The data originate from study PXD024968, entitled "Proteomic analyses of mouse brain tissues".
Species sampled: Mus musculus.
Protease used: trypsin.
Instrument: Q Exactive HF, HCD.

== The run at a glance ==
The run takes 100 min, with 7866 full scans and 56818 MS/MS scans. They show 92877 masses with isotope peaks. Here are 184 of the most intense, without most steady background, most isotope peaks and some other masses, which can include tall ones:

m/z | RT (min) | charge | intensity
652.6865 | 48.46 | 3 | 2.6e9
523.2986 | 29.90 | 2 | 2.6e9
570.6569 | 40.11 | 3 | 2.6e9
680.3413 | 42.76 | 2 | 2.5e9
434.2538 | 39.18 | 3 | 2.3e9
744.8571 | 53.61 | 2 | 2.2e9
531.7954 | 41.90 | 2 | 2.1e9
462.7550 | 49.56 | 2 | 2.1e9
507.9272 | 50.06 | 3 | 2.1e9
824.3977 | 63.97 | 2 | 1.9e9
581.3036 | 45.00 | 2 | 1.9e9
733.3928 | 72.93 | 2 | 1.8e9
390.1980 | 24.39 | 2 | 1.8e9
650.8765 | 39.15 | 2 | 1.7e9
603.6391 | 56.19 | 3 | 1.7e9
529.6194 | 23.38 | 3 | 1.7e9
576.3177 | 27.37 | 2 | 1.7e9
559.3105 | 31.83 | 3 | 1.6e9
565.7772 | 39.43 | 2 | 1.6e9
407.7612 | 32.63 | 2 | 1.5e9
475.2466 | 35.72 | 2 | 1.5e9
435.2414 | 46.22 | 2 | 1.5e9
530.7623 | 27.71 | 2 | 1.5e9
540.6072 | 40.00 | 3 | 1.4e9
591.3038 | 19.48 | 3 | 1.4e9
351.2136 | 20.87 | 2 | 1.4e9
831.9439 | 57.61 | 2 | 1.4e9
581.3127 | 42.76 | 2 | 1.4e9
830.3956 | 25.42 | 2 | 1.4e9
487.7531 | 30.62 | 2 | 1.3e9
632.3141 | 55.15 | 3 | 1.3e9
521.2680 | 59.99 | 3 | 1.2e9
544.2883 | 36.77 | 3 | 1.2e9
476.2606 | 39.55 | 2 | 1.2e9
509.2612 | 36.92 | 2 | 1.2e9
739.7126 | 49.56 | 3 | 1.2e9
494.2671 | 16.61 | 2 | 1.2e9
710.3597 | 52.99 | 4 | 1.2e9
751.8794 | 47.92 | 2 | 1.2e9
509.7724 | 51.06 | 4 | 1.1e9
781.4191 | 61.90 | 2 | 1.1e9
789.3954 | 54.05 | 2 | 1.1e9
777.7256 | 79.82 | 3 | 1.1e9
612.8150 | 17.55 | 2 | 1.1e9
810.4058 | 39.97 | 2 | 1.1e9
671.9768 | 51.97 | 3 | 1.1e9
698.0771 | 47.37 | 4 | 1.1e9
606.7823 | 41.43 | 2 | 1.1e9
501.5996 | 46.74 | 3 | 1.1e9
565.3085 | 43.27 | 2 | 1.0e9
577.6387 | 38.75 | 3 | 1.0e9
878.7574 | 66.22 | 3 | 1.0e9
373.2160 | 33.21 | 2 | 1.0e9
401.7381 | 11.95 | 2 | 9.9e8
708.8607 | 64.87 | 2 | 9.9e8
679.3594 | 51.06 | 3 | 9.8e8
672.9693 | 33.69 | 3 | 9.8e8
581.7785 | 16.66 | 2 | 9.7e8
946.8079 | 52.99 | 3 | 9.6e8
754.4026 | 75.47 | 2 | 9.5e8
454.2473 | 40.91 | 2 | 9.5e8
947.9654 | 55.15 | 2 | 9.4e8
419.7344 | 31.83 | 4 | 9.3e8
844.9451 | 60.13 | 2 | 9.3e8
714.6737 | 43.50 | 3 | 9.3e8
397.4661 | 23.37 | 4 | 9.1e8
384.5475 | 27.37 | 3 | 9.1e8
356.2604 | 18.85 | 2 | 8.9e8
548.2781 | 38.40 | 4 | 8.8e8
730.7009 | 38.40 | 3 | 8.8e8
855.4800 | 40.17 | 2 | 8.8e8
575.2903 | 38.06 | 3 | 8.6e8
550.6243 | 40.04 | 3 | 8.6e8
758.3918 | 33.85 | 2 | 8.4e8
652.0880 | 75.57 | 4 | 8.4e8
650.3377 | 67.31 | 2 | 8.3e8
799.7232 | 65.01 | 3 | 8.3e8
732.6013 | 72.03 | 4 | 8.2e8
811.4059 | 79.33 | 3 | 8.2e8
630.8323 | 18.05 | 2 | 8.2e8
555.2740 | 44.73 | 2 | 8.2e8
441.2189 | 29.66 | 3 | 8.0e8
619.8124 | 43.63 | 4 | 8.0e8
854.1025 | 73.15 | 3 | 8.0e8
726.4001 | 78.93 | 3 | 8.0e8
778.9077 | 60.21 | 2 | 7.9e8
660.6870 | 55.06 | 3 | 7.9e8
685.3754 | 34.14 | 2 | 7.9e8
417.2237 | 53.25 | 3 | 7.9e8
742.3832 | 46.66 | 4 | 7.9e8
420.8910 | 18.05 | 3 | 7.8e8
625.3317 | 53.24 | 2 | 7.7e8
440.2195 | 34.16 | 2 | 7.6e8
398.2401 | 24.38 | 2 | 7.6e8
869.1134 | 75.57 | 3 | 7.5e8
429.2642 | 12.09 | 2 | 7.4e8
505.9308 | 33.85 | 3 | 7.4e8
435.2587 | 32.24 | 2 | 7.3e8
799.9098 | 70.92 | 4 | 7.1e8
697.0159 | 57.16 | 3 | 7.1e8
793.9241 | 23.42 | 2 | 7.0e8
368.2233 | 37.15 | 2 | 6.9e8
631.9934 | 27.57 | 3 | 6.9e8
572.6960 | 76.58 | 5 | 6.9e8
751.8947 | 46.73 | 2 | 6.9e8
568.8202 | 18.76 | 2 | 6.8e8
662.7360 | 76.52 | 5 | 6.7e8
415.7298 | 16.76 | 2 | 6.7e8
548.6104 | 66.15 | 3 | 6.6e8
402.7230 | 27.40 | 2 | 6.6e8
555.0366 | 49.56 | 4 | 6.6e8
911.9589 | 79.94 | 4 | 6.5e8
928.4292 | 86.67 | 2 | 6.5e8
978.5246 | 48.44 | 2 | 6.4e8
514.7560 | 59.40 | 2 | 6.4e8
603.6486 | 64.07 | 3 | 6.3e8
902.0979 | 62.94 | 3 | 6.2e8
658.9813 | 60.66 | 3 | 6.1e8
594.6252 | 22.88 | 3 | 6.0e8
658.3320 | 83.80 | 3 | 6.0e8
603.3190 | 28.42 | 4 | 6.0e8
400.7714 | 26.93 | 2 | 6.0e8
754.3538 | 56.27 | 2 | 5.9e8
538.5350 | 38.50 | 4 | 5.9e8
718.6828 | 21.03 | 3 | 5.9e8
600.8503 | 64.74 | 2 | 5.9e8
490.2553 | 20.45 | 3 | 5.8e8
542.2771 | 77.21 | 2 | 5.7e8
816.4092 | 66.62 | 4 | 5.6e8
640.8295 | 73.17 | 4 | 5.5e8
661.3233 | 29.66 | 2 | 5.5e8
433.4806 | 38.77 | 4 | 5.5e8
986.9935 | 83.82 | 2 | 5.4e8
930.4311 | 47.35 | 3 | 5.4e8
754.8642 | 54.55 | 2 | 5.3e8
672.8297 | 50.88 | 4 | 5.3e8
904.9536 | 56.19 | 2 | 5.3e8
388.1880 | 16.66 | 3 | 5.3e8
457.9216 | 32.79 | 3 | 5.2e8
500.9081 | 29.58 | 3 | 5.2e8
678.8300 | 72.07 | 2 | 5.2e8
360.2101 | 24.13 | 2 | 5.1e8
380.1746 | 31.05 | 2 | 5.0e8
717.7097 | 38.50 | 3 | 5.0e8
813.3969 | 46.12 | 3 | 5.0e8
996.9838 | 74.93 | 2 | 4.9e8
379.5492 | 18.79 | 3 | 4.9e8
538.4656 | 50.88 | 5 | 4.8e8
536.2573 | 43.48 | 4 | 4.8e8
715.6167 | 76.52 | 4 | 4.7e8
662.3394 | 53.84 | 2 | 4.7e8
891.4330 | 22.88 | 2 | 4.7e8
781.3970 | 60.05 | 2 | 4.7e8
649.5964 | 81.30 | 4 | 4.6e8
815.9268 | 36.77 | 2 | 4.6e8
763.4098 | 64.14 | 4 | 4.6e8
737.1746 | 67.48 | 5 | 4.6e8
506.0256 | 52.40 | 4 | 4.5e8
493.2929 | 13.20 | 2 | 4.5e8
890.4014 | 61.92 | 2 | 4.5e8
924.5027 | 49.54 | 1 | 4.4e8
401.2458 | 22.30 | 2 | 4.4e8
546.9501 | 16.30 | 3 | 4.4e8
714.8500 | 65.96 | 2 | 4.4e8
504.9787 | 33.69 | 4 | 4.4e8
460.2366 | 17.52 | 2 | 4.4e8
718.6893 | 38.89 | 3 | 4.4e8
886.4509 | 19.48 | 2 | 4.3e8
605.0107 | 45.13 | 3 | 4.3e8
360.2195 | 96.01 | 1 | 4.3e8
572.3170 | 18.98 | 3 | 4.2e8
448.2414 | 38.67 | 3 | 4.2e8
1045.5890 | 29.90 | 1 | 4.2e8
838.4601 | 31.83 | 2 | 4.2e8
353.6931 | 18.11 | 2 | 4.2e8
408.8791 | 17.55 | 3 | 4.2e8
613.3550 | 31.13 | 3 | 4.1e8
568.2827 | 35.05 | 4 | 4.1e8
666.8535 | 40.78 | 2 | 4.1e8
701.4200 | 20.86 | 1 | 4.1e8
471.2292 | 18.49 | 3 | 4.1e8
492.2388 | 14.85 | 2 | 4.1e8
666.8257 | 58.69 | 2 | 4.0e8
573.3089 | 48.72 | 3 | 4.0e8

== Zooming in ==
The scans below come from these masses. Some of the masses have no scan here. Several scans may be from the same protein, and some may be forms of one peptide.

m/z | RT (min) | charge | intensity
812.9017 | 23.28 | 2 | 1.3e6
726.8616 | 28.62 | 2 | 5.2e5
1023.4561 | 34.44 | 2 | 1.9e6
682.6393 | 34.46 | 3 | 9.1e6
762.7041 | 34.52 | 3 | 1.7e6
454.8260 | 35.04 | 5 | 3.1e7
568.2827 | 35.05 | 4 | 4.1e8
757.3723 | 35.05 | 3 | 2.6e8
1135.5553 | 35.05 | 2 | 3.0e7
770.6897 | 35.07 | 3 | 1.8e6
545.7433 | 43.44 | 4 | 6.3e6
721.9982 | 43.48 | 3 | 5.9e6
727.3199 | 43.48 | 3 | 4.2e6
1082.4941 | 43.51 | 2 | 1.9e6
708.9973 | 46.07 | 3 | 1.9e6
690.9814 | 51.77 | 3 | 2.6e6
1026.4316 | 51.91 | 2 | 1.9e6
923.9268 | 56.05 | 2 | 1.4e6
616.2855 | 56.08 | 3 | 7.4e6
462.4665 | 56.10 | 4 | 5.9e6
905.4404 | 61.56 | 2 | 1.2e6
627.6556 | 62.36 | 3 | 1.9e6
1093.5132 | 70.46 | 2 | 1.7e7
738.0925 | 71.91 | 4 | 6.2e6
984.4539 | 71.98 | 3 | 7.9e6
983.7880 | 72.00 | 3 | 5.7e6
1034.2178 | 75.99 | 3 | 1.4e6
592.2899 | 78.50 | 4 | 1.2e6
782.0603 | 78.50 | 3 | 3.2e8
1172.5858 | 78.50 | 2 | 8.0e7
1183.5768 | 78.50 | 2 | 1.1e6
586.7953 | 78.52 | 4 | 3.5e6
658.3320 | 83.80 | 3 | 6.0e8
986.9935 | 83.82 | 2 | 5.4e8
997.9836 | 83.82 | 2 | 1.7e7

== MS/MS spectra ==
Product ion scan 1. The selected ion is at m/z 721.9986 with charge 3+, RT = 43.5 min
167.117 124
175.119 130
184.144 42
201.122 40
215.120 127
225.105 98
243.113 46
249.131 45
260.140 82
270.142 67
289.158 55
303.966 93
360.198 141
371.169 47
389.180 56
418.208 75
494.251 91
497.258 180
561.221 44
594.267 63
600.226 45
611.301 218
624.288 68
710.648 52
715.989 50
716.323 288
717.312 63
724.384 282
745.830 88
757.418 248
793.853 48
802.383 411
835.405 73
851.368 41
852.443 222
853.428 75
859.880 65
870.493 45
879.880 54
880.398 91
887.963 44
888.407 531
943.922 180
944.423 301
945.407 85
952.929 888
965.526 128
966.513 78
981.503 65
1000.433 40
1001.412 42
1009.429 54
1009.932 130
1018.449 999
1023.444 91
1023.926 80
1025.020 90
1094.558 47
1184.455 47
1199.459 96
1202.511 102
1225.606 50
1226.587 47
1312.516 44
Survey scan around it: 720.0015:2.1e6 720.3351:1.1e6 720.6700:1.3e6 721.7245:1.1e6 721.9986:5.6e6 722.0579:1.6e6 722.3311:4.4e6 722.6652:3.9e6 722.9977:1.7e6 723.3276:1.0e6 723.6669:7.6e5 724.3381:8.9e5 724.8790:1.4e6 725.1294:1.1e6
Peptide: KMEGDLNEMEIQLNHANR plus a sodium ion in place of a proton (+21.982 Da), site not determined
Confidence: very likely
Other possibilities: -
Ion assignments:
175.119,y1
243.113,b2-NH3
249.131,y4 2+
260.140,b2
289.158,y2
360.198,y3
371.169,b3-H2O
389.180,b3
418.208,y7-NH3 2+
497.258,y4
594.267,y5-NH3
600.226,b10 2+
611.301,y5
715.989,prec-H2O 3+
716.323,prec-NH3 3+
724.384,y6
745.830,y12 2+
802.383,y13 2+
835.405,y7-NH3
851.368,y14-NH3 2+
852.443,y7
879.880,y15-NH3 2+
888.407,y15 2+
943.922,y16-H2O 2+
944.423,y16-NH3 2+
952.929,y16 2+
965.526,y8
1009.429,y17-H2O 2+
1009.932,y17-NH3 2+
1018.449,y17 2+
1094.558,y9
1199.459,b10
1225.606,y10

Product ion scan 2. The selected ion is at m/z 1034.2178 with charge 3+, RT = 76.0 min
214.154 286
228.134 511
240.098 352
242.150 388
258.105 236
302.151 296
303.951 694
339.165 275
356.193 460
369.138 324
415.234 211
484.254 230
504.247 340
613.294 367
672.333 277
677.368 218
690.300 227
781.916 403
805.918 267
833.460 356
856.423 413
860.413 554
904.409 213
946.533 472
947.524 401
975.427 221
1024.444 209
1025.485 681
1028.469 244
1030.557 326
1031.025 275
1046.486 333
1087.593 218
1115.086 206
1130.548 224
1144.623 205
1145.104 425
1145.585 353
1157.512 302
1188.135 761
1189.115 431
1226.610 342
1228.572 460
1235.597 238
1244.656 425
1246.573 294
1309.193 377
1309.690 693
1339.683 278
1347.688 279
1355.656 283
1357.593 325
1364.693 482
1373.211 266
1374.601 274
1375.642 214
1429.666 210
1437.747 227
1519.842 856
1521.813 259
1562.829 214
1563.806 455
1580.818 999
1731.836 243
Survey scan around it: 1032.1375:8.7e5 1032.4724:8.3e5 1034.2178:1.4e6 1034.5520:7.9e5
Peptide: NLQQEISDLTEQIAEGGKHIHELEKIK
Confidence: very likely
Other possibilities: -
Ion assignments:
228.134,b2
339.165,b3-NH3
356.193,b3
484.254,b4
613.294,b5
1030.557,y18 2+
1144.623,y20 2+
1188.135,y21 2+
1244.656,y22 2+
1309.193,y23 2+
1309.690,y23 2+ isotope
1364.693,y24-NH3 2+
1373.211,y24 2+

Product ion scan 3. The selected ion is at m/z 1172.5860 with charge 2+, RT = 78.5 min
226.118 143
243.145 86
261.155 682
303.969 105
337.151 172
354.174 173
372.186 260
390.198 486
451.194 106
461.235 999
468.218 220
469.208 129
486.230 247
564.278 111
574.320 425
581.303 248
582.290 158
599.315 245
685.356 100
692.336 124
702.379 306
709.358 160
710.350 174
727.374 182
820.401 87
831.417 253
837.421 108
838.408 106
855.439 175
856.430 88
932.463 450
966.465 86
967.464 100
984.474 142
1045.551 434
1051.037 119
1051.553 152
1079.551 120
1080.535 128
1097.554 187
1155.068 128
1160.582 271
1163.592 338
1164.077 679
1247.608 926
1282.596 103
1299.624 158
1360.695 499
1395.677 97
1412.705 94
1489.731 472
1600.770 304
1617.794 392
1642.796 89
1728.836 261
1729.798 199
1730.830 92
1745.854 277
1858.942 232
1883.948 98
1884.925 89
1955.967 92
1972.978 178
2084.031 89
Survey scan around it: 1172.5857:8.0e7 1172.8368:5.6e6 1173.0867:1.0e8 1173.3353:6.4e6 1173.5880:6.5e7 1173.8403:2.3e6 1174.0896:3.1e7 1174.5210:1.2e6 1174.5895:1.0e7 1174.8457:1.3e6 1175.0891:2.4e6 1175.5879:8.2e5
Peptide: ENKNLQQEISDLTEQIAEGGK
Confidence: near certain
Other possibilities: -
Ion assignments:
243.145,y3-H2O
261.155,y3
354.174,b3-H2O
372.186,b3
390.198,y4
461.235,y5
468.218,b4-H2O
469.208,b4-NH3
486.230,b4
574.320,y6
581.303,b5-H2O
582.290,b5-NH3
599.315,b5
685.356,y7-NH3
702.379,y7
709.358,b6-H2O
710.350,b6-NH3
727.374,b6
831.417,y8
837.421,b7-H2O
838.408,b7-NH3
855.439,b7
932.463,y9
966.465,b8-H2O
967.464,b8-H2O isotope
984.474,b8
1045.551,y10
1051.037,y19 2+
1079.551,b9-H2O
1080.535,b9-NH3
1097.554,b9
1160.582,y11
1163.592,prec-H2O 2+
1164.077,prec-NH3 2+
1247.608,y12
1282.596,b11-NH3
1299.624,b11
1360.695,y13
1395.677,b12-NH3
1412.705,b12
1489.731,y14
1600.770,y15-NH3
1617.794,y15
1642.796,b14
1728.836,y16-NH3
1745.854,y16
1858.942,y17
1883.948,b16
1955.967,y18-NH3
1972.978,y18
2084.031,b18

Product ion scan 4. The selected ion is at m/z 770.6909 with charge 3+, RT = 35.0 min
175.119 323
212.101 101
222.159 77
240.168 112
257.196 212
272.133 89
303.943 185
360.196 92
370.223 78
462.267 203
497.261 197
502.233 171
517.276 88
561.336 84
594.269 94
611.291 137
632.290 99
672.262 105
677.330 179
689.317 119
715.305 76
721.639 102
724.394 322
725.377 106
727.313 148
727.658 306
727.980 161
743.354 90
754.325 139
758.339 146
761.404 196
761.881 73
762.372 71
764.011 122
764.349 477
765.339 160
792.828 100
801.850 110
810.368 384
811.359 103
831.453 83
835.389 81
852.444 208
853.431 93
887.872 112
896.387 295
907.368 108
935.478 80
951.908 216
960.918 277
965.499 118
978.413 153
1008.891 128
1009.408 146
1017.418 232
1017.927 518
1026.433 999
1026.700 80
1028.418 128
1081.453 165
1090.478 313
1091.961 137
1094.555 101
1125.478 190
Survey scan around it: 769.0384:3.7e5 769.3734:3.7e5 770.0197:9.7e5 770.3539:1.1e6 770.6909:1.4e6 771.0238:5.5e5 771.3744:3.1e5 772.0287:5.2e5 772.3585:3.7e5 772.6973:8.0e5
Relative to scan 1, this peptide measures about 146.08 Da heavier. The peaks in common include scan 1's y1, y3, y4, y5, y6, y7 and y9.
Peptide: KKMEGDLNEM[+15.9949]EIQLNHANR plus an aluminium ion in place of three protons (+23.958 Da), site not determined
Confidence: very likely
Other possibilities: -
Ion assignments:
175.119,y1
240.168,b2-NH3
257.196,b2
272.133,y2-NH3
360.196,y3
370.223,b3-H2O
497.261,y4
517.276,b4
594.269,y5-NH3
611.291,y5
689.317,b6
724.394,y6
727.980,y18 3+
811.359,y13 2+
852.444,y7
1094.555,y9

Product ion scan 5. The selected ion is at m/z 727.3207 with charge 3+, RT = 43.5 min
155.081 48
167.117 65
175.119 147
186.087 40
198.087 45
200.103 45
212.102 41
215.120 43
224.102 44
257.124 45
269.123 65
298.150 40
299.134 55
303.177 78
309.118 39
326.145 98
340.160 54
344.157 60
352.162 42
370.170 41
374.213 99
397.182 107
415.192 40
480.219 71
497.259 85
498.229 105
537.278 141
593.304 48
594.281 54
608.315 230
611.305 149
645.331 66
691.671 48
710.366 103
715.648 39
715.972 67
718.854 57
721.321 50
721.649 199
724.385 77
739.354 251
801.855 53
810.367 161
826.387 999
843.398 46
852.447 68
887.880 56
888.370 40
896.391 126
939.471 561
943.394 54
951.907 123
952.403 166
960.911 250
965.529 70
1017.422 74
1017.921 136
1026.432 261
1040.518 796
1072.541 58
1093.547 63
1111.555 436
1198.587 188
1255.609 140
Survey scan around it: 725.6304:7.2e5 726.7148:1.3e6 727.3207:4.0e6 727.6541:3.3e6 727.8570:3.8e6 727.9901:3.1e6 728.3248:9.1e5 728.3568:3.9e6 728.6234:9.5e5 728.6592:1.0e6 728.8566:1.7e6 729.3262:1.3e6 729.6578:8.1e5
Compared with scan 1, this peptide measures about 15.97 Da heavier. The peaks in common include that scan's y1, y4, y5, y6, y7 and y8. Moved by the same mass, divided by the ion's charge: that scan's y13 2+ to 810.367, y15 2+ to 896.391, y16 2+ to 960.911, y17 2+ to 1026.432.
Peptide: KMEGDLNEMEIQLNHANR plus a calcium ion in place of two protons (+37.947 Da), site not determined
Confidence: very likely
Other possibilities: -
Ion assignments:
175.119,y1
497.259,y4
611.305,y5
721.321,prec-H2O 3+
721.649,prec-NH3 3+
724.385,y6
801.855,y13-NH3 2+
810.367,y13 2+
852.447,y7
887.880,y15-NH3 2+
896.391,y15 2+
951.907,y16-H2O 2+
952.403,y16-NH3 2+
960.911,y16 2+
965.529,y8
1017.422,y17-H2O 2+
1017.921,y17-NH3 2+
1026.432,y17 2+

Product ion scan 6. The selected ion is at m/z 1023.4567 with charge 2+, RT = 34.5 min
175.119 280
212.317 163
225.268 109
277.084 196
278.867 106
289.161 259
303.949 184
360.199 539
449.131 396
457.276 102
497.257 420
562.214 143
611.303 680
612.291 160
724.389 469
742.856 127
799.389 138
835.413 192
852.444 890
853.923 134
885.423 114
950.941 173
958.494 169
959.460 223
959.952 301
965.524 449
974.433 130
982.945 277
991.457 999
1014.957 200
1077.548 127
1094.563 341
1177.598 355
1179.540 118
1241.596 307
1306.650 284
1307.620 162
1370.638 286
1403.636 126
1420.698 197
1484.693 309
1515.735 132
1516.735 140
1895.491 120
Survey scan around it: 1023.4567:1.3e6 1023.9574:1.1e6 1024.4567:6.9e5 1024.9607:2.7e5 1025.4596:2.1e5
Compared with scan 4, this peptide measures about 264.15 Da lighter. Recurring here: that scan's y1, y3, y4, y5, y6, y7 and y9.
Peptide: M[+15.9949]EGDLNEM[+15.9949]EIQLNHANR
Confidence: near certain
Other possibilities: -
Ion assignments:
175.119,y1
277.084,b2
289.161,y2
360.199,y3
449.131,b4
497.257,y4
562.214,b5
611.303,y5
612.291,y10-H2O 2+
724.389,y6
742.856,y12 2+
799.389,y13 2+
835.413,y7-NH3
852.444,y7
885.423,y15 2+
965.524,y8
991.457,prec-CH4SO 2+
1014.957,prec-NH3 2+
1077.548,y9-NH3
1094.563,y9
1177.598,y10-CH4SO
1241.596,y10
1306.650,y11-CH4SO
1370.638,y11
1420.698,y12-CH4SO
1484.693,y12

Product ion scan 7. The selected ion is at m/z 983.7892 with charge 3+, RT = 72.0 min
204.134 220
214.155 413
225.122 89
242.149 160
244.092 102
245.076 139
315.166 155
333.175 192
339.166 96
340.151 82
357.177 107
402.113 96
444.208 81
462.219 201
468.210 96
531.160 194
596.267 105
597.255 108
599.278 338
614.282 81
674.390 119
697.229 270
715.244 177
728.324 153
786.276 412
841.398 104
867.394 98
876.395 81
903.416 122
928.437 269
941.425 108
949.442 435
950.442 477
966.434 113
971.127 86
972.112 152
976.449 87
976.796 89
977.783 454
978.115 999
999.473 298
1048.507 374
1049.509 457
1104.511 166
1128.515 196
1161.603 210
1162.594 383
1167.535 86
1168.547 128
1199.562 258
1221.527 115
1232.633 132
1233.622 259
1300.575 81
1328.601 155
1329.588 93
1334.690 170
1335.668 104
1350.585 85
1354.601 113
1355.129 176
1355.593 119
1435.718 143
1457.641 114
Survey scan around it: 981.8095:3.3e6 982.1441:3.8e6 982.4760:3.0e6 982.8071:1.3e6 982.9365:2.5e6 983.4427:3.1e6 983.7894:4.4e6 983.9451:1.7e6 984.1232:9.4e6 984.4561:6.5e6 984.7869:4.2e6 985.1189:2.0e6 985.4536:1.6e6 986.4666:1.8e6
Peptide: QIDQEKSELQASLEEAEASLEHEEGK + a sodium ion in place of a proton (+21.982 Da) (site open)
Confidence: very likely
Other possibilities: -
Ion assignments:
204.134,y2
214.155,a2
225.122,b2-NH3
242.149,b2
244.092,internal-DQ
315.166,y3-H2O
333.175,y3
339.166,b3-H2O
340.151,b3-NH3
357.177,b3
444.208,y4-H2O
462.219,y4
468.210,b4-NH3
596.267,b5-H2O
597.255,b5-NH3
599.278,y5
614.282,b5
728.324,y6
841.398,y7
867.394,b15-NH3 2+
928.437,y8
941.425,b8-NH3
977.783,prec-H2O 3+
978.115,prec-NH3 3+
999.473,y9
1104.511,y20 2+
1128.515,y10
1167.535,b21-NH3 2+
1168.547,y21 2+
1199.562,y11
1300.575,b23-NH3 2+
1328.601,y12
1354.601,y24 2+

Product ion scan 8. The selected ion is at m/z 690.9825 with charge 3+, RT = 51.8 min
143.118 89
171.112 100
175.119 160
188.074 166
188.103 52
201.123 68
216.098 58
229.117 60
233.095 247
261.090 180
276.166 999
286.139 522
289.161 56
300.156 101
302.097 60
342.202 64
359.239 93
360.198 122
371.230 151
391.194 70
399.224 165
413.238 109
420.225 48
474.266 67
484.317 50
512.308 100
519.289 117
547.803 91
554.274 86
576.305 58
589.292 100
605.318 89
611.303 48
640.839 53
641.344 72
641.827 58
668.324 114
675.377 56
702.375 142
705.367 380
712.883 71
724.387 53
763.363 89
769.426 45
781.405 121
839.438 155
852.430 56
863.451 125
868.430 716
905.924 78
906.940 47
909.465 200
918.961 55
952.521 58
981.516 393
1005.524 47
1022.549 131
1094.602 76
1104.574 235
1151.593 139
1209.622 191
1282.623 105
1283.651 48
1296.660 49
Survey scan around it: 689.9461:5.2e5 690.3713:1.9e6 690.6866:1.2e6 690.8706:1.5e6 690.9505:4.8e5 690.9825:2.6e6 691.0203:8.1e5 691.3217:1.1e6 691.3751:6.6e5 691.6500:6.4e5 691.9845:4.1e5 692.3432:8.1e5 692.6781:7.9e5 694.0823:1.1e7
Compared with scan 6, the neutral mass is about 25.03 Da heavier. The peaks in common include that scan's y1, y2 and y3.
Peptide: MEGDLNEMEIQLNH[+57.0215]ANR
Confidence: very likely
Other possibilities: -
Ion assignments:
175.119,y1
233.095,a2
261.090,b2
286.139,internal-GDL
289.161,y2
302.097,internal-EGD
360.198,y3
554.274,y4
576.305,y9 2+
641.827,y10 2+
668.324,y5
763.363,y12 2+
781.405,y6
905.924,y15 2+
909.465,y7
1005.524,y8-NH3
1022.549,y8
1151.593,y9
1282.623,y10

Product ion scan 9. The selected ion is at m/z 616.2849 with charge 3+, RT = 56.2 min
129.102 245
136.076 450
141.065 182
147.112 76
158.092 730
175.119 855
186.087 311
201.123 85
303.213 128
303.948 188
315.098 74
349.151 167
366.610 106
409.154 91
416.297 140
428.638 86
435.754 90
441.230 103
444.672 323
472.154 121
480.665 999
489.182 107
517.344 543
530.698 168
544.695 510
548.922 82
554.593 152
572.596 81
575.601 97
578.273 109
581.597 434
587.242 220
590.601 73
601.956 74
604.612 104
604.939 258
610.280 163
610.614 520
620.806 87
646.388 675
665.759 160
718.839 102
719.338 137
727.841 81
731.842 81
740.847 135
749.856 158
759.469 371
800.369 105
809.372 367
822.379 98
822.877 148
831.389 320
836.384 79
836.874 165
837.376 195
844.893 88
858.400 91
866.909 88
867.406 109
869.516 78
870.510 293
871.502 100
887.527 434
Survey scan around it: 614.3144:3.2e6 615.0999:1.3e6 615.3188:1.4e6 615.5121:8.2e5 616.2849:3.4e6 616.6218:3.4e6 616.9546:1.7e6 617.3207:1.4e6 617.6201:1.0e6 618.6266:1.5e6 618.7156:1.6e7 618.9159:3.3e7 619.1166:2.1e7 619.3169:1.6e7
Peptide: NAYEESLDQLETLKR with a calcium ion in place of two protons (+37.947 Da); the site is not settled
Confidence: very likely
Other possibilities: -
Ion assignments:
136.076,Y immonium
158.092,a2
175.119,y1
186.087,b2
201.123,internal-SL
303.213,y2
349.151,b3
416.297,y3
435.754,y7-NH3 2+
517.344,y4
554.593,y13 3+
578.273,y14 3+
610.280,prec-H2O 3+
610.614,prec-NH3 3+
620.806,y10 2+
646.388,y5
740.847,y12-H2O 2+
749.856,y12 2+
759.469,y6
822.379,y13-H2O 2+
822.877,y13-NH3 2+
831.389,y13 2+
836.874,b14 2+
837.376,b14 2+ isotope
858.400,y14-NH3 2+
866.909,y14 2+
867.406,y14 2+ isotope
869.516,y7-H2O
870.510,y7-NH3
887.527,y7

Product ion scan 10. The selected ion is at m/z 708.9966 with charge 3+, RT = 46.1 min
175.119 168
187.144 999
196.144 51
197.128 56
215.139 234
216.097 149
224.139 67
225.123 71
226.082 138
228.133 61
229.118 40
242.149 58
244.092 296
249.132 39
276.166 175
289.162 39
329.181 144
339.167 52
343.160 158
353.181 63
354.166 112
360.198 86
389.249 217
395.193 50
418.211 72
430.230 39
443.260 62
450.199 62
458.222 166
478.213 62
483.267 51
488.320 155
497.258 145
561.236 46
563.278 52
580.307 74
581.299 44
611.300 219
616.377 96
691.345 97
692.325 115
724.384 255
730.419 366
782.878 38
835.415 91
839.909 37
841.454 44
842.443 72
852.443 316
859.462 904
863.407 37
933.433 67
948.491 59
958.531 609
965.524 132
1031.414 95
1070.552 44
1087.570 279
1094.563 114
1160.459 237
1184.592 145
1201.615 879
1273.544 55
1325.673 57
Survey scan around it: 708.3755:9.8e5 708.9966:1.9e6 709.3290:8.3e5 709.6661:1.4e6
Relative to scan 1, the neutral mass is about 39.01 Da lighter. The peaks in common include that scan's y3, y4, y4 2+, y5, y6, y7, y8 and y9. Shifted by that mass, divided by the ion's charge: that scan's b10 to 1160.459, y13 2+ to 782.878, y16 2+ to 933.433.
Peptide: KMEGDLN[-17.0265]EMEIQLNHANR
Confidence: likely
Other possibilities: -
Ion assignments:
175.119,y1
249.132,y4 2+
289.162,y2
360.198,y3
418.211,y7-NH3 2+
483.267,y8 2+
497.258,y4
561.236,b5
611.300,y5
724.384,y6
782.878,y13 2+
835.415,y7-NH3
852.443,y7
933.433,y16 2+
948.491,y8-NH3
965.524,y8
1031.414,b9
1094.563,y9
1160.459,b10
1273.544,b11

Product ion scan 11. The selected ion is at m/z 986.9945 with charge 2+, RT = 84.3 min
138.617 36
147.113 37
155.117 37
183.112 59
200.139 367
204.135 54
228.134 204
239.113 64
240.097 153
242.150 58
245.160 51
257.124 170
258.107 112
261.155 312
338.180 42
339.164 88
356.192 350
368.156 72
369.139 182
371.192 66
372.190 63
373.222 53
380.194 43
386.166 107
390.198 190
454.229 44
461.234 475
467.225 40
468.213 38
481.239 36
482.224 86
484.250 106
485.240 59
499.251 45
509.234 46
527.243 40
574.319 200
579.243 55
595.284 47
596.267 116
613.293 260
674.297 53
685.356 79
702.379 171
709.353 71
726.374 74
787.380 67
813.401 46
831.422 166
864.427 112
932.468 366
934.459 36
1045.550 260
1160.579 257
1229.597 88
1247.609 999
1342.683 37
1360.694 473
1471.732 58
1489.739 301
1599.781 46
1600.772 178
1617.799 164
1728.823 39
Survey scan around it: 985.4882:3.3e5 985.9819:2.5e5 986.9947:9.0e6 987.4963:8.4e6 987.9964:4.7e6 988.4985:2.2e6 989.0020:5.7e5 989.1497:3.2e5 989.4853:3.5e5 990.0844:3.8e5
Relative to scan 3, the neutral mass is about 371.18 Da lighter. Shared peaks include that scan's y8, y9, y10, y11, y12, y13, y14 and y15. Moved by the same mass: scan 3's b5 to 228.134 (b2 here), b6 to 356.192 (b3 here), b7 to 484.250 (b4 here), b8 to 613.293 (b5 here), b9 to 726.374 (b6 here).
Peptide: NLQQEISDLTEQIAEGGK
Confidence: near certain
Other possibilities: -
Ion assignments:
147.113,y1
200.139,a2
204.135,y2
228.134,b2
240.097,internal-QE-H2O
242.150,internal-LQ
257.124,internal-QQ
258.107,internal-QE
261.155,y3
338.180,b3-H2O
339.164,b3-NH3
356.192,b3
368.156,internal-QQE-H2O
371.192,internal-QEI
372.190,y4-H2O
386.166,internal-QQE
390.198,y4
461.234,y5
467.225,b4-NH3
484.250,b4
499.251,internal-LQQE
574.319,y6
595.284,b5-H2O
596.267,b5-NH3
613.293,b5
685.356,y7-NH3
702.379,y7
709.353,b6-NH3
726.374,b6
813.401,b7
831.422,y8
864.427,y16-H2O 2+
932.468,y9
1045.550,y10
1160.579,y11
1229.597,y12-H2O
1247.609,y12
1342.683,y13-H2O
1360.694,y13
1471.732,y14-H2O
1489.739,y14
1599.781,y15-H2O
1600.772,y15-NH3
1617.799,y15
1728.823,y16-NH3

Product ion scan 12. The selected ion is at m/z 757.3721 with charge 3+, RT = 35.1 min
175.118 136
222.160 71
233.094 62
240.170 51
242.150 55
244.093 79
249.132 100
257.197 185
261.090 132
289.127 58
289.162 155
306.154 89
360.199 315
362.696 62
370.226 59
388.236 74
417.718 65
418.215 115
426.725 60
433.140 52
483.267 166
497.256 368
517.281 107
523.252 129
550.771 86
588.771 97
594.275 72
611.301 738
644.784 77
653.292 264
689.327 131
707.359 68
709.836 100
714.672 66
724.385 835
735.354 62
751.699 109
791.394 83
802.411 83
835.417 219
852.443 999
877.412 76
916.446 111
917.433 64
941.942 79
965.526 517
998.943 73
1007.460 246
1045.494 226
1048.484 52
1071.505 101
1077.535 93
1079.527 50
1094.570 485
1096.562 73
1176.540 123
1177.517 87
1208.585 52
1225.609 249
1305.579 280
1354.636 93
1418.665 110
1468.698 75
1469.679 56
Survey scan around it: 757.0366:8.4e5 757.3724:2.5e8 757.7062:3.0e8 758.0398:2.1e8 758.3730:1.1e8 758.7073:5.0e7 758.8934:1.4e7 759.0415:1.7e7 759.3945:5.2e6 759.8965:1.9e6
Against scan 8, the neutral mass is about 199.17 Da heavier. Recurring here: that scan's y1, y2 and y3.
Peptide: KKMEGDLNEMEIQLNHANR
Confidence: near certain
Other possibilities: -
Ion assignments:
175.118,y1
233.094,internal-ME-CO
240.170,b2-NH3
242.150,internal-IQ
244.093,internal-NE
249.132,y4 2+
257.197,b2
261.090,internal-ME
289.162,y2
306.154,y5 2+
360.199,y3
362.696,y6 2+
370.226,b3-H2O
388.236,b3
418.215,y7-NH3 2+
426.725,y7 2+
433.140,internal-MEGD
483.267,y8 2+
497.256,y4
517.281,b4
523.252,b9 2+
588.771,b10 2+
594.275,y5-NH3
611.301,y5
644.784,b11-NH3 2+
653.292,b11 2+
689.327,b6
707.359,y6-NH3
709.836,b12 2+
714.672,y18 3+
724.385,y6
751.699,prec-NH3 3+
791.394,y13 2+
802.411,b7
835.417,y7-NH3
852.443,y7
877.412,y15 2+
941.942,y16 2+
965.526,y8
998.943,y17-NH3 2+
1007.460,y17 2+
1045.494,b9
1071.505,y18 2+
1077.535,y9-NH3
1094.570,y9
1176.540,b10
1208.585,y10-NH3
1225.609,y10
1305.579,b11
1418.665,b12
1468.698,y12

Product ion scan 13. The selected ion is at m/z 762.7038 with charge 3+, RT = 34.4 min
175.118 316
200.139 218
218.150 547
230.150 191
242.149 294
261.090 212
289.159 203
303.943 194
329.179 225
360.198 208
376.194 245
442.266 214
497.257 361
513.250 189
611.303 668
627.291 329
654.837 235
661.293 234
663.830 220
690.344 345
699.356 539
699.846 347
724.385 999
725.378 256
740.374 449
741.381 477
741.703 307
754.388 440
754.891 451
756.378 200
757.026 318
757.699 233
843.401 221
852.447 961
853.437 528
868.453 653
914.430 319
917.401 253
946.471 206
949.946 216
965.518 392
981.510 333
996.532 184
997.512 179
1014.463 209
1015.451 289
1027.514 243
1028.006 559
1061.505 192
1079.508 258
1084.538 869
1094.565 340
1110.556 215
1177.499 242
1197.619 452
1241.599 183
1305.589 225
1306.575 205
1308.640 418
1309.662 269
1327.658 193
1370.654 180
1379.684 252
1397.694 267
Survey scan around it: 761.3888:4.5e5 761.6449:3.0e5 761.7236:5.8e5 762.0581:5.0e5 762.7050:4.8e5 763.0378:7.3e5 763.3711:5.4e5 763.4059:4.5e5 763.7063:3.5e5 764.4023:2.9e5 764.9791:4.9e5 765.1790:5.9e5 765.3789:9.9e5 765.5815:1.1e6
Relative to scan 12, the neutral mass is about 16.00 Da heavier. The peaks in common include scan 12's y2, y3, y4, y5, y6, y7, y8 and y9. Shifted by that mass, divided by the ion's charge: that scan's b11 2+ to 661.293, y10 to 1241.599, y16 2+ to 949.946, y17 2+ to 1015.451, y18 2+ to 1079.508.
Peptide: KKMEGDLNEM[+15.9949]EIQLNHANR
Confidence: likely
Other possibilities: -
Ion assignments:
175.118,y1
289.159,y2
360.198,y3
497.257,y4
611.303,y5
661.293,b11 2+
724.385,y6
757.026,prec-NH3 3+
852.447,y7
949.946,y16 2+
965.518,y8
1015.451,y17 2+
1079.508,y18 2+
1094.565,y9
1241.599,y10
1370.654,y11

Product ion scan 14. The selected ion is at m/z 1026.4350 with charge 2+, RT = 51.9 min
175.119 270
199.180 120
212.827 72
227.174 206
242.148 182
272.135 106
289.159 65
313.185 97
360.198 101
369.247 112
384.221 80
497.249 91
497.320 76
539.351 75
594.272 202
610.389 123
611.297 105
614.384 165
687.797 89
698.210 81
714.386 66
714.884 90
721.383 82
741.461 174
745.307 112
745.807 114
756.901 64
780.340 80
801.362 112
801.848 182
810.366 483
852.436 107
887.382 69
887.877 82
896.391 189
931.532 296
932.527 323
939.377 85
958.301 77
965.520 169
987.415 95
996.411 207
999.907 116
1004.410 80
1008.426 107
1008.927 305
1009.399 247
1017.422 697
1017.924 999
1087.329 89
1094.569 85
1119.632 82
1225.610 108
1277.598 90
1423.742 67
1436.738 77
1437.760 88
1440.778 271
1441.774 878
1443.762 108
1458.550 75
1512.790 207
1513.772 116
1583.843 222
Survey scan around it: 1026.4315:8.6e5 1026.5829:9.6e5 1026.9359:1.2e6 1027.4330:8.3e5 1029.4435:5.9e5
Peptide: no confident match

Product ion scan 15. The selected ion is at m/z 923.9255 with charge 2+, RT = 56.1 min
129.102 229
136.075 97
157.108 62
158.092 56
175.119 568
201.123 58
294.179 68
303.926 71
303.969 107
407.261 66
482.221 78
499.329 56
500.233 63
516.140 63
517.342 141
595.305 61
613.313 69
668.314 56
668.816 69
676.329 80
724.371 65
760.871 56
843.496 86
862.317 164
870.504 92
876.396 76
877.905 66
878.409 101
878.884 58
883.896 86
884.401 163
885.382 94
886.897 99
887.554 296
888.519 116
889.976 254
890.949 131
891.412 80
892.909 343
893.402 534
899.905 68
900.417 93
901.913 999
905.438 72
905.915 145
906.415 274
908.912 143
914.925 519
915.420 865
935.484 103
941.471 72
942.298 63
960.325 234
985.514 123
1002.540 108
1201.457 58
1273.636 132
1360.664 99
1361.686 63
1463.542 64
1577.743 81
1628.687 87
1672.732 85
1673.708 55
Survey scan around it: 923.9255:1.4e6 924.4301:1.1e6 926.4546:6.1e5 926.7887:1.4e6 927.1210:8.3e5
Peptide: NAYEESLDQLETLKR + a calcium ion in place of two protons (+37.947 Da) (site open)
Confidence: toss-up
Other possibilities: -
Ion assignments:
136.075,Y immonium
157.108,y1-H2O
158.092,a2
175.119,y1
499.329,y4-H2O
516.140,b4
517.342,y4
870.504,y7-NH3
914.925,prec-H2O 2+
915.420,prec-NH3 2+
942.298,b8-H2O
960.325,b8
985.514,y8-NH3
1002.540,y8
1201.457,b10
1672.732,b14

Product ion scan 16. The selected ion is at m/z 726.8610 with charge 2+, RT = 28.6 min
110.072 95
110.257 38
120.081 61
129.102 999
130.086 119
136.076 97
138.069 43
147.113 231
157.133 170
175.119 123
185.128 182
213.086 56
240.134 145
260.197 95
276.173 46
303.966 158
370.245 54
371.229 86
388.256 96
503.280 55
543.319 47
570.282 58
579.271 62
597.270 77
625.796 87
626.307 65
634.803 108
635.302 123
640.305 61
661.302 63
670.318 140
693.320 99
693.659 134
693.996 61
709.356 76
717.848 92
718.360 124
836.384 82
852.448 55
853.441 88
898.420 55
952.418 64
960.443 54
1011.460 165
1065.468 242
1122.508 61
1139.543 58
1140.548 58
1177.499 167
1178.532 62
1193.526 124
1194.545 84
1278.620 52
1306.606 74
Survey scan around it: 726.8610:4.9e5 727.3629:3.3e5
Peptide: IAEKDEEIDQLK and a sodium ion in place of a proton (+21.982 Da), position not fixed by the fragments
Confidence: very likely
Other possibilities: -
Ion assignments:
129.102,y1-H2O
130.086,y1-NH3
147.113,y1
157.133,a2
185.128,b2
260.197,y2
370.245,y3-H2O
371.229,y3-NH3
388.256,y3
503.280,y4
570.282,y9 2+
579.271,b5
597.270,b10 2+
625.796,y10-H2O 2+
634.803,y10 2+
635.302,y10 2+ isotope
670.318,y11 2+
717.848,prec-H2O 2+
718.360,prec-NH3 2+
1011.460,y8
1065.468,b9
1122.508,y9-NH3
1139.543,y9
1140.548,y9 isotope
1193.526,b10
1278.620,a11
1306.606,b11

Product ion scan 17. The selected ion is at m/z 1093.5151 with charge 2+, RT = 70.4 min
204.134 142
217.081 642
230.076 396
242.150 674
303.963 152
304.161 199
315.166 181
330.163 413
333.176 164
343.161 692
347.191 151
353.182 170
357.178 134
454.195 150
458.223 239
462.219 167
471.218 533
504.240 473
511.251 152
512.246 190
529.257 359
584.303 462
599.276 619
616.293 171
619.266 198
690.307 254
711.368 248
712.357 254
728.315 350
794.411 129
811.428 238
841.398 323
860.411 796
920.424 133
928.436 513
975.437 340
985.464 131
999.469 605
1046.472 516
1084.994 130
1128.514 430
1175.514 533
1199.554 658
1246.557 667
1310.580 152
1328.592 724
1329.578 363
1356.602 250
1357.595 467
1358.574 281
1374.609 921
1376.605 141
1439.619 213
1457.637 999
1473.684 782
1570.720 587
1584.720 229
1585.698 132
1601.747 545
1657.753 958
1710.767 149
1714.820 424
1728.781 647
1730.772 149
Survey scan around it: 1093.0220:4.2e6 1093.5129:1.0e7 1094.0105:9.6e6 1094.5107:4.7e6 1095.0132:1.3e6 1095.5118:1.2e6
Against scan 7, the neutral mass is about 763.33 Da lighter. Recurring here: that scan's y5, y6, y7, y8, y9, y10, y11 and y12.
Peptide: SELQASLEEAEASLEHEEGK
Confidence: very likely
Other possibilities: -
Ion assignments:
204.134,y2
217.081,b2
242.150,internal-LQ
315.166,y3-H2O
330.163,b3
333.176,y3
458.223,b4
462.219,y4
511.251,b5-H2O
529.257,b5
599.276,y5
616.293,b6
711.368,b7-H2O
712.357,b7-NH3
728.315,y6
841.398,y7
920.424,y17-NH3 2+
928.436,y8
985.464,y18 2+
999.469,y9
1084.994,prec-NH3 2+
1128.514,y10
1199.554,y11
1310.580,y12-H2O
1328.592,y12
1439.619,y13-H2O
1457.637,y13
1570.720,y14
1657.753,y15
1710.767,y16-H2O
1728.781,y16
Looks chimeric with: NDLQLQVQAEADGLADAEER (2+, m/z 1093.02): b2 230.076, y2 304.161, b3 343.161, b4 471.218, y4 504.240, b5 584.303, y5 619.266, y6 690.307, b7 811.428, y8 860.411, y9 975.437, y10 1046.472, y11 1175.514, y12 1246.557, y13 1374.609, y14 1473.684, y16 1714.820

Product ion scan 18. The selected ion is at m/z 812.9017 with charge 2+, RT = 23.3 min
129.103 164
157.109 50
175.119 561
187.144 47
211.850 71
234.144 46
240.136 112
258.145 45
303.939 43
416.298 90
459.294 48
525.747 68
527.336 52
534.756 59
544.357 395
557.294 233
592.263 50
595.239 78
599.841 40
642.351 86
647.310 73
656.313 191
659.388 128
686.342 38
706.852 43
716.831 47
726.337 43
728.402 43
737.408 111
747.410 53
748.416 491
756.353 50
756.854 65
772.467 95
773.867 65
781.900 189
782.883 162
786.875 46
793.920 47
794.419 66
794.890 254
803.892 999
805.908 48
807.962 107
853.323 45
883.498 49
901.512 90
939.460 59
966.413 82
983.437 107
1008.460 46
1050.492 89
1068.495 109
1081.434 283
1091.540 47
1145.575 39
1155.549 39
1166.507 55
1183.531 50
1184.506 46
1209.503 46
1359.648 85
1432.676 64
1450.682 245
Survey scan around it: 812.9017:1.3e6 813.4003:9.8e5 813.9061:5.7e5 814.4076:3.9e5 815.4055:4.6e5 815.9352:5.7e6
Relative to scan 16, the neutral mass is about 172.08 Da heavier. Shifted by that mass, divided by the ion's charge: that scan's y8 to 1183.531 (y9 here), y9 2+ to 656.313 (y10 2+ here), y11 2+ to 756.353 (y12 2+ here).
Peptide: IAEKDEEIDQLKR + a potassium ion in place of a proton (+37.956 Da) (site open)
Confidence: very likely
Other possibilities: -
Ion assignments:
157.109,y1-H2O
175.119,y1
258.145,internal-EK
416.298,y3
525.747,y8-H2O 2+
527.336,y4-NH3
534.756,y8 2+
544.357,y4
557.294,b5
592.263,y9 2+
642.351,y5-NH3
647.310,y10-H2O 2+
656.313,y10 2+
659.388,y5
686.342,b6
716.831,b12-H2O 2+
756.353,y12 2+
756.854,y12 2+ isotope
772.467,y6
803.892,prec-H2O 2+
853.323,b7
939.460,y7
966.413,b8
1050.492,y8-H2O
1068.495,y8
1081.434,b9
1166.507,y9-NH3
1183.531,y9
1209.503,b10
1432.676,b12-H2O
1450.682,b12

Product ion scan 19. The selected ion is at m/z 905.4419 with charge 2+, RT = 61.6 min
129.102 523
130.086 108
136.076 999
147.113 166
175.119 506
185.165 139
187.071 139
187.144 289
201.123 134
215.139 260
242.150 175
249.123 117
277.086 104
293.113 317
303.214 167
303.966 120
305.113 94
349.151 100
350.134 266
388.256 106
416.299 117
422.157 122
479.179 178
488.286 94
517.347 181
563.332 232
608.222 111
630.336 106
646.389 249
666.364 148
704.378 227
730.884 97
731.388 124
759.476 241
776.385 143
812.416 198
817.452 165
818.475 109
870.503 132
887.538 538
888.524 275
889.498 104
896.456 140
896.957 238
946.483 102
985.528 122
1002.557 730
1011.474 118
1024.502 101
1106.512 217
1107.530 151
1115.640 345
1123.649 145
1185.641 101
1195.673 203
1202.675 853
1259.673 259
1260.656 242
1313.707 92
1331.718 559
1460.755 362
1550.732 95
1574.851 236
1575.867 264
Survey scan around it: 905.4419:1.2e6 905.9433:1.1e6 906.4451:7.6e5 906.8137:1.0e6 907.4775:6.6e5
Relative to scan 9, this peptide measures about 36.96 Da lighter. The peaks in common include that scan's y1, y2, y3, y4, y5, y6 and y7.
Peptide: N[+0.9840]AYEESLDQLETLKR
Confidence: near certain
Other possibilities: -
Ion assignments:
136.076,Y immonium
175.119,y1
187.071,b2
187.144,internal-TL-CO
201.123,internal-SL
215.139,internal-TL
242.150,internal-QL
293.113,internal-YE
303.214,y2
350.134,b3
416.299,y3
422.157,internal-YEE
479.179,b4
517.347,y4
608.222,b5
646.389,y5
666.364,y11 2+
730.884,y12 2+
731.388,y12 2+ isotope
759.476,y6
812.416,y13 2+
870.503,y7-NH3
887.538,y7
896.456,prec-H2O 2+
896.957,prec-H2O 2+ isotope
985.528,y8-NH3
1002.557,y8
1115.640,y9
1185.641,y10-NH3
1202.675,y10
1313.707,y11-H2O
1331.718,y11
1460.755,y12

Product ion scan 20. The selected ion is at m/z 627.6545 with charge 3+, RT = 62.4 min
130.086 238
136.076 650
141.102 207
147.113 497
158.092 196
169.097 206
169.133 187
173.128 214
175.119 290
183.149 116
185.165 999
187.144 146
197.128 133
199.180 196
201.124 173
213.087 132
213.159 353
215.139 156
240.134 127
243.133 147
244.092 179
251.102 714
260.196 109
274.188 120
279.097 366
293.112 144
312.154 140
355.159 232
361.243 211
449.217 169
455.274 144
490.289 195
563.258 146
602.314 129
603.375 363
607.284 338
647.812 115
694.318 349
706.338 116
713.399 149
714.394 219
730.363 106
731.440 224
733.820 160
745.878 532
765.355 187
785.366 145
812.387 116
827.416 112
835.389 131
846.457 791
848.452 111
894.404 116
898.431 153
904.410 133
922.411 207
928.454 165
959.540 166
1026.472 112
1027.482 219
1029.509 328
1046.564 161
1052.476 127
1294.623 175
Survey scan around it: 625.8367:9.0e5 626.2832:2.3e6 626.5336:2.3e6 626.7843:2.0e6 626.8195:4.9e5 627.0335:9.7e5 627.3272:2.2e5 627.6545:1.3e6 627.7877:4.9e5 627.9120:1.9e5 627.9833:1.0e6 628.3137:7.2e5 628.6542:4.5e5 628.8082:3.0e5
Peptide: VKN[+0.9840]AYEESLDQLETLK
Confidence: very likely
Other possibilities: -
Ion assignments:
130.086,y1-NH3
136.076,Y immonium
147.113,y1
260.196,y2
361.243,y3
490.289,y4
603.375,y5
706.338,b6
714.394,y6-NH3
731.440,y6
835.389,b7
846.457,y7
904.410,b8-H2O
922.411,b8
959.540,y8
1046.564,y9

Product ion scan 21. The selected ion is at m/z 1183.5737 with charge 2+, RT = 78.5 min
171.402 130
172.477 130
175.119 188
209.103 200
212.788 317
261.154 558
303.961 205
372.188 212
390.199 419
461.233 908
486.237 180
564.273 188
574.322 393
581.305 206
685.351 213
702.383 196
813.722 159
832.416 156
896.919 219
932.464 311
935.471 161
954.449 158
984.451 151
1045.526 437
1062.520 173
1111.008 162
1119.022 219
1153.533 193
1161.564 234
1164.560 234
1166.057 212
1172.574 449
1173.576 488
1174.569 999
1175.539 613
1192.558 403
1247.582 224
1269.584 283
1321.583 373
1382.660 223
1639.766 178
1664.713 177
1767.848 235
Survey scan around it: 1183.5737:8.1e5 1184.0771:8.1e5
Against scan 3, the neutral mass is about 21.98 Da heavier. Shared peaks include scan 3's b3, b4, y3, y4, y5, y6, y7 and y9. Moved by the same mass: scan 3's b11 to 1321.583, y12 to 1269.584, y13 to 1382.660, y15 to 1639.766, y16 to 1767.848.
Peptide: ENKNLQQEISDLTEQIAEGGK and a sodium ion in place of a proton (+21.982 Da), position not fixed by the fragments
Confidence: very likely
Other possibilities: -
Ion assignments:
261.154,y3
372.188,b3
390.199,y4
461.233,y5
486.237,b4
574.322,y6
581.305,b5-H2O
685.351,y7-NH3
702.383,y7
896.919,b15 2+
932.464,y9
1164.560,y11-H2O
1174.569,prec-H2O 2+
1269.584,y12
1321.583,b11
1382.660,y13
1639.766,y15
1767.848,y16

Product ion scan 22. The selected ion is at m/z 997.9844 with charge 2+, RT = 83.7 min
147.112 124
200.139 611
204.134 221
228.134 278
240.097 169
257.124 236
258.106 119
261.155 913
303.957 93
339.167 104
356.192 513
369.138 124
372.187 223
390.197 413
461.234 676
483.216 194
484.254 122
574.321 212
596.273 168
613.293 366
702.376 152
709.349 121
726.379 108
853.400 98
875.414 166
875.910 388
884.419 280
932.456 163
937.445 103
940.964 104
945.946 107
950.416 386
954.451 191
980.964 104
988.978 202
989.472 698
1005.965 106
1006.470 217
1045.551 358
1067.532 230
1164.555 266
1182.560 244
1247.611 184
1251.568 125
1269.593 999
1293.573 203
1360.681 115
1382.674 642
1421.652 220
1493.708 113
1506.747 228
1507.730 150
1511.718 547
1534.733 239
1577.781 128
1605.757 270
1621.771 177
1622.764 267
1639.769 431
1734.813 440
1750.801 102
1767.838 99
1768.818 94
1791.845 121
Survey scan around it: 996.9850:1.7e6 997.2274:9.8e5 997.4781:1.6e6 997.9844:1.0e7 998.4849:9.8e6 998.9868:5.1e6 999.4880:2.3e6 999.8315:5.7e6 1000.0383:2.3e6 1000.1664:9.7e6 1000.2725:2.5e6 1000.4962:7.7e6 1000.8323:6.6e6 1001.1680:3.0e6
Peptide: no reliable match

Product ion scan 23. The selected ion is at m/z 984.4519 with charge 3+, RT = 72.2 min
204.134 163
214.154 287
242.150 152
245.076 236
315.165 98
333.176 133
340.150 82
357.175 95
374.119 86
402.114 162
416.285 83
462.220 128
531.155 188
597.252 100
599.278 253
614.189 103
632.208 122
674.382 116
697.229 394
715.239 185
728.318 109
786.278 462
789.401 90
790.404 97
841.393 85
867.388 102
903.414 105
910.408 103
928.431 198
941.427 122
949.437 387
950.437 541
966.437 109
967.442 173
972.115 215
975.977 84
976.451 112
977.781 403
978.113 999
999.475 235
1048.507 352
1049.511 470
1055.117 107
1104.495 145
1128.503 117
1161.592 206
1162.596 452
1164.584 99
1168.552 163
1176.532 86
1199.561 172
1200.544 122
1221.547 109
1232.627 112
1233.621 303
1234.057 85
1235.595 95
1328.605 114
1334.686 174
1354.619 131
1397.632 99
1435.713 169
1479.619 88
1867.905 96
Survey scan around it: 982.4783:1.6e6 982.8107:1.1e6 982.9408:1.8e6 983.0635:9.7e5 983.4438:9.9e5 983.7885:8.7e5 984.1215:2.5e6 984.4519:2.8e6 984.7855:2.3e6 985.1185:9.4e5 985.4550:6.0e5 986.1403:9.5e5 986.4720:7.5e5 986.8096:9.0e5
Against scan 7, the neutral mass is about 1.99 Da heavier. Shared peaks include that scan's y5, y6, y7, y8, y9, y10, y11 and y12.
Peptide: QIDQEKSELQASLEEAEASLEHEEGK with an aluminium ion in place of three protons (+23.958 Da); the site is not settled
Confidence: very likely
Other possibilities: -
Ion assignments:
204.134,y2
214.154,a2
242.150,b2
315.165,y3-H2O
333.176,y3
340.150,b3-NH3
357.175,b3
462.220,y4
597.252,b5-NH3
599.278,y5
728.318,y6
841.393,y7
903.414,b16-H2O 2+
928.431,y8
976.451,y18-H2O 2+
999.475,y9
1128.503,y10
1199.561,y11
1234.057,y22 2+
1328.605,y12

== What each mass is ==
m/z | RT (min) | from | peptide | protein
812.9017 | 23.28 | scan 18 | IAEKDEEIDQLKR with a potassium ion in place of a proton (+37.956 Da); the site is not settled | Myh4 (or a close relative)
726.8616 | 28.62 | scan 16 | IAEKDEEIDQLK plus a sodium ion in place of a proton (+21.982 Da), site not determined | Myh4 (or a close relative)
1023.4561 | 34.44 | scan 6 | M[+15.9949]EGDLNEM[+15.9949]EIQLNHANR | Myh4 (or a close relative)
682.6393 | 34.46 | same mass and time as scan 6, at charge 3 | M[+15.9949]EGDLNEM[+15.9949]EIQLNHANR | Myh4 (or a close relative)
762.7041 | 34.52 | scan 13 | KKMEGDLNEM[+15.9949]EIQLNHANR (uncertain) | Myh4 (or a close relative), if the peptide is right
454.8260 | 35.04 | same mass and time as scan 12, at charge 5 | KKMEGDLNEMEIQLNHANR | Myh4 (or a close relative)
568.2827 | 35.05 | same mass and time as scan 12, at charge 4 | KKMEGDLNEMEIQLNHANR | Myh4 (or a close relative)
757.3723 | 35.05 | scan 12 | KKMEGDLNEMEIQLNHANR | Myh4 (or a close relative)
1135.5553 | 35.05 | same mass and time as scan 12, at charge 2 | KKMEGDLNEMEIQLNHANR | Myh4 (or a close relative)
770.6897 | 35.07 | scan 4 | KKMEGDLNEM[+15.9949]EIQLNHANR with an aluminium ion in place of three protons (+23.958 Da) (unlocalised) | Myh4 (or a close relative)
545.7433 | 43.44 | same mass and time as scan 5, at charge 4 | KMEGDLNEMEIQLNHANR, carrying a calcium ion in place of two protons (+37.947 Da) at an undetermined site | Myh4 (or a close relative)
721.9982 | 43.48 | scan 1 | KMEGDLNEMEIQLNHANR with a sodium ion in place of a proton (+21.982 Da); the site is not settled | Myh4 (or a close relative)
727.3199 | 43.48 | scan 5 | KMEGDLNEMEIQLNHANR plus a calcium ion in place of two protons (+37.947 Da), site not determined | Myh4 (or a close relative)
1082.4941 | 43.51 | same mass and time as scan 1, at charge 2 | KMEGDLNEMEIQLNHANR and a sodium ion in place of a proton (+21.982 Da), position not fixed by the fragments | Myh4 (or a close relative)
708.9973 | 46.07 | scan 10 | KMEGDLN[-17.0265]EMEIQLNHANR (uncertain) | Myh4 (or a close relative), if the peptide is right
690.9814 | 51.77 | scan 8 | MEGDLNEMEIQLNH[+57.0215]ANR | Myh4 (or a close relative)
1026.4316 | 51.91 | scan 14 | unknown | -
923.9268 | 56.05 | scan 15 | NAYEESLDQLETLKR, carrying a calcium ion in place of two protons (+37.947 Da) at an undetermined site (only a guess) | Myh4 (or a close relative), if the peptide is right
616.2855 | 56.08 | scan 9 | NAYEESLDQLETLKR and a calcium ion in place of two protons (+37.947 Da), position not fixed by the fragments | Myh4 (or a close relative)
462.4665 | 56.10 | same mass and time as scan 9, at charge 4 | NAYEESLDQLETLKR with a calcium ion in place of two protons (+37.947 Da) (unlocalised) | Myh4 (or a close relative)
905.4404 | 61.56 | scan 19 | N[+0.9840]AYEESLDQLETLKR | Myh4 (or a close relative)
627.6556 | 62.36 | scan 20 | VKN[+0.9840]AYEESLDQLETLK | Myh4
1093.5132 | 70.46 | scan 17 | SELQASLEEAEASLEHEEGK | Myh4
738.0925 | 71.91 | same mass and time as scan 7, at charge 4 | QIDQEKSELQASLEEAEASLEHEEGK + a sodium ion in place of a proton (+21.982 Da) (site open) | Myh4
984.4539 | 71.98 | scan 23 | QIDQEKSELQASLEEAEASLEHEEGK and an aluminium ion in place of three protons (+23.958 Da), position not fixed by the fragments | Myh4
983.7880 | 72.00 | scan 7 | QIDQEKSELQASLEEAEASLEHEEGK and a sodium ion in place of a proton (+21.982 Da), position not fixed by the fragments | Myh4
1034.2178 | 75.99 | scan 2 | NLQQEISDLTEQIAEGGKHIHELEKIK | Myh4 (or a close relative)
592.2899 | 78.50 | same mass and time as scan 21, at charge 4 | ENKNLQQEISDLTEQIAEGGK, carrying a sodium ion in place of a proton (+21.982 Da) at an undetermined site | Myh4 (or a close relative)
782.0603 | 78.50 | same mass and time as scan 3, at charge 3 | ENKNLQQEISDLTEQIAEGGK | Myh4 (or a close relative)
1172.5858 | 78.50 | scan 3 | ENKNLQQEISDLTEQIAEGGK | Myh4 (or a close relative)
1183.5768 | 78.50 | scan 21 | ENKNLQQEISDLTEQIAEGGK plus a sodium ion in place of a proton (+21.982 Da), site not determined | Myh4 (or a close relative)
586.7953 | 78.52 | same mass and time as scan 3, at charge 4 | ENKNLQQEISDLTEQIAEGGK | Myh4 (or a close relative)
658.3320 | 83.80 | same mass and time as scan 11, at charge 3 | NLQQEISDLTEQIAEGGK | Myh4 (or a close relative)
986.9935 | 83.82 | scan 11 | NLQQEISDLTEQIAEGGK | Myh4 (or a close relative)
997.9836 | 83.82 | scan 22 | unknown | -

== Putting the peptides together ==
- Scans 1, 2, 3, 4, 5, 6, 7, 8, 9, 11, 12, 16, 17, 18, 19, 20, 21 and 23: 12 peptides of Myosin-4 (Myh4, Q5SX39). These scans cover residues 1488-1534, 1536-1561, 1580-1592 and 1620-1638 of its 1939 residues. 9 of the peptides could also come from a close relative. Scans 10, 13 and 15 may belong here too.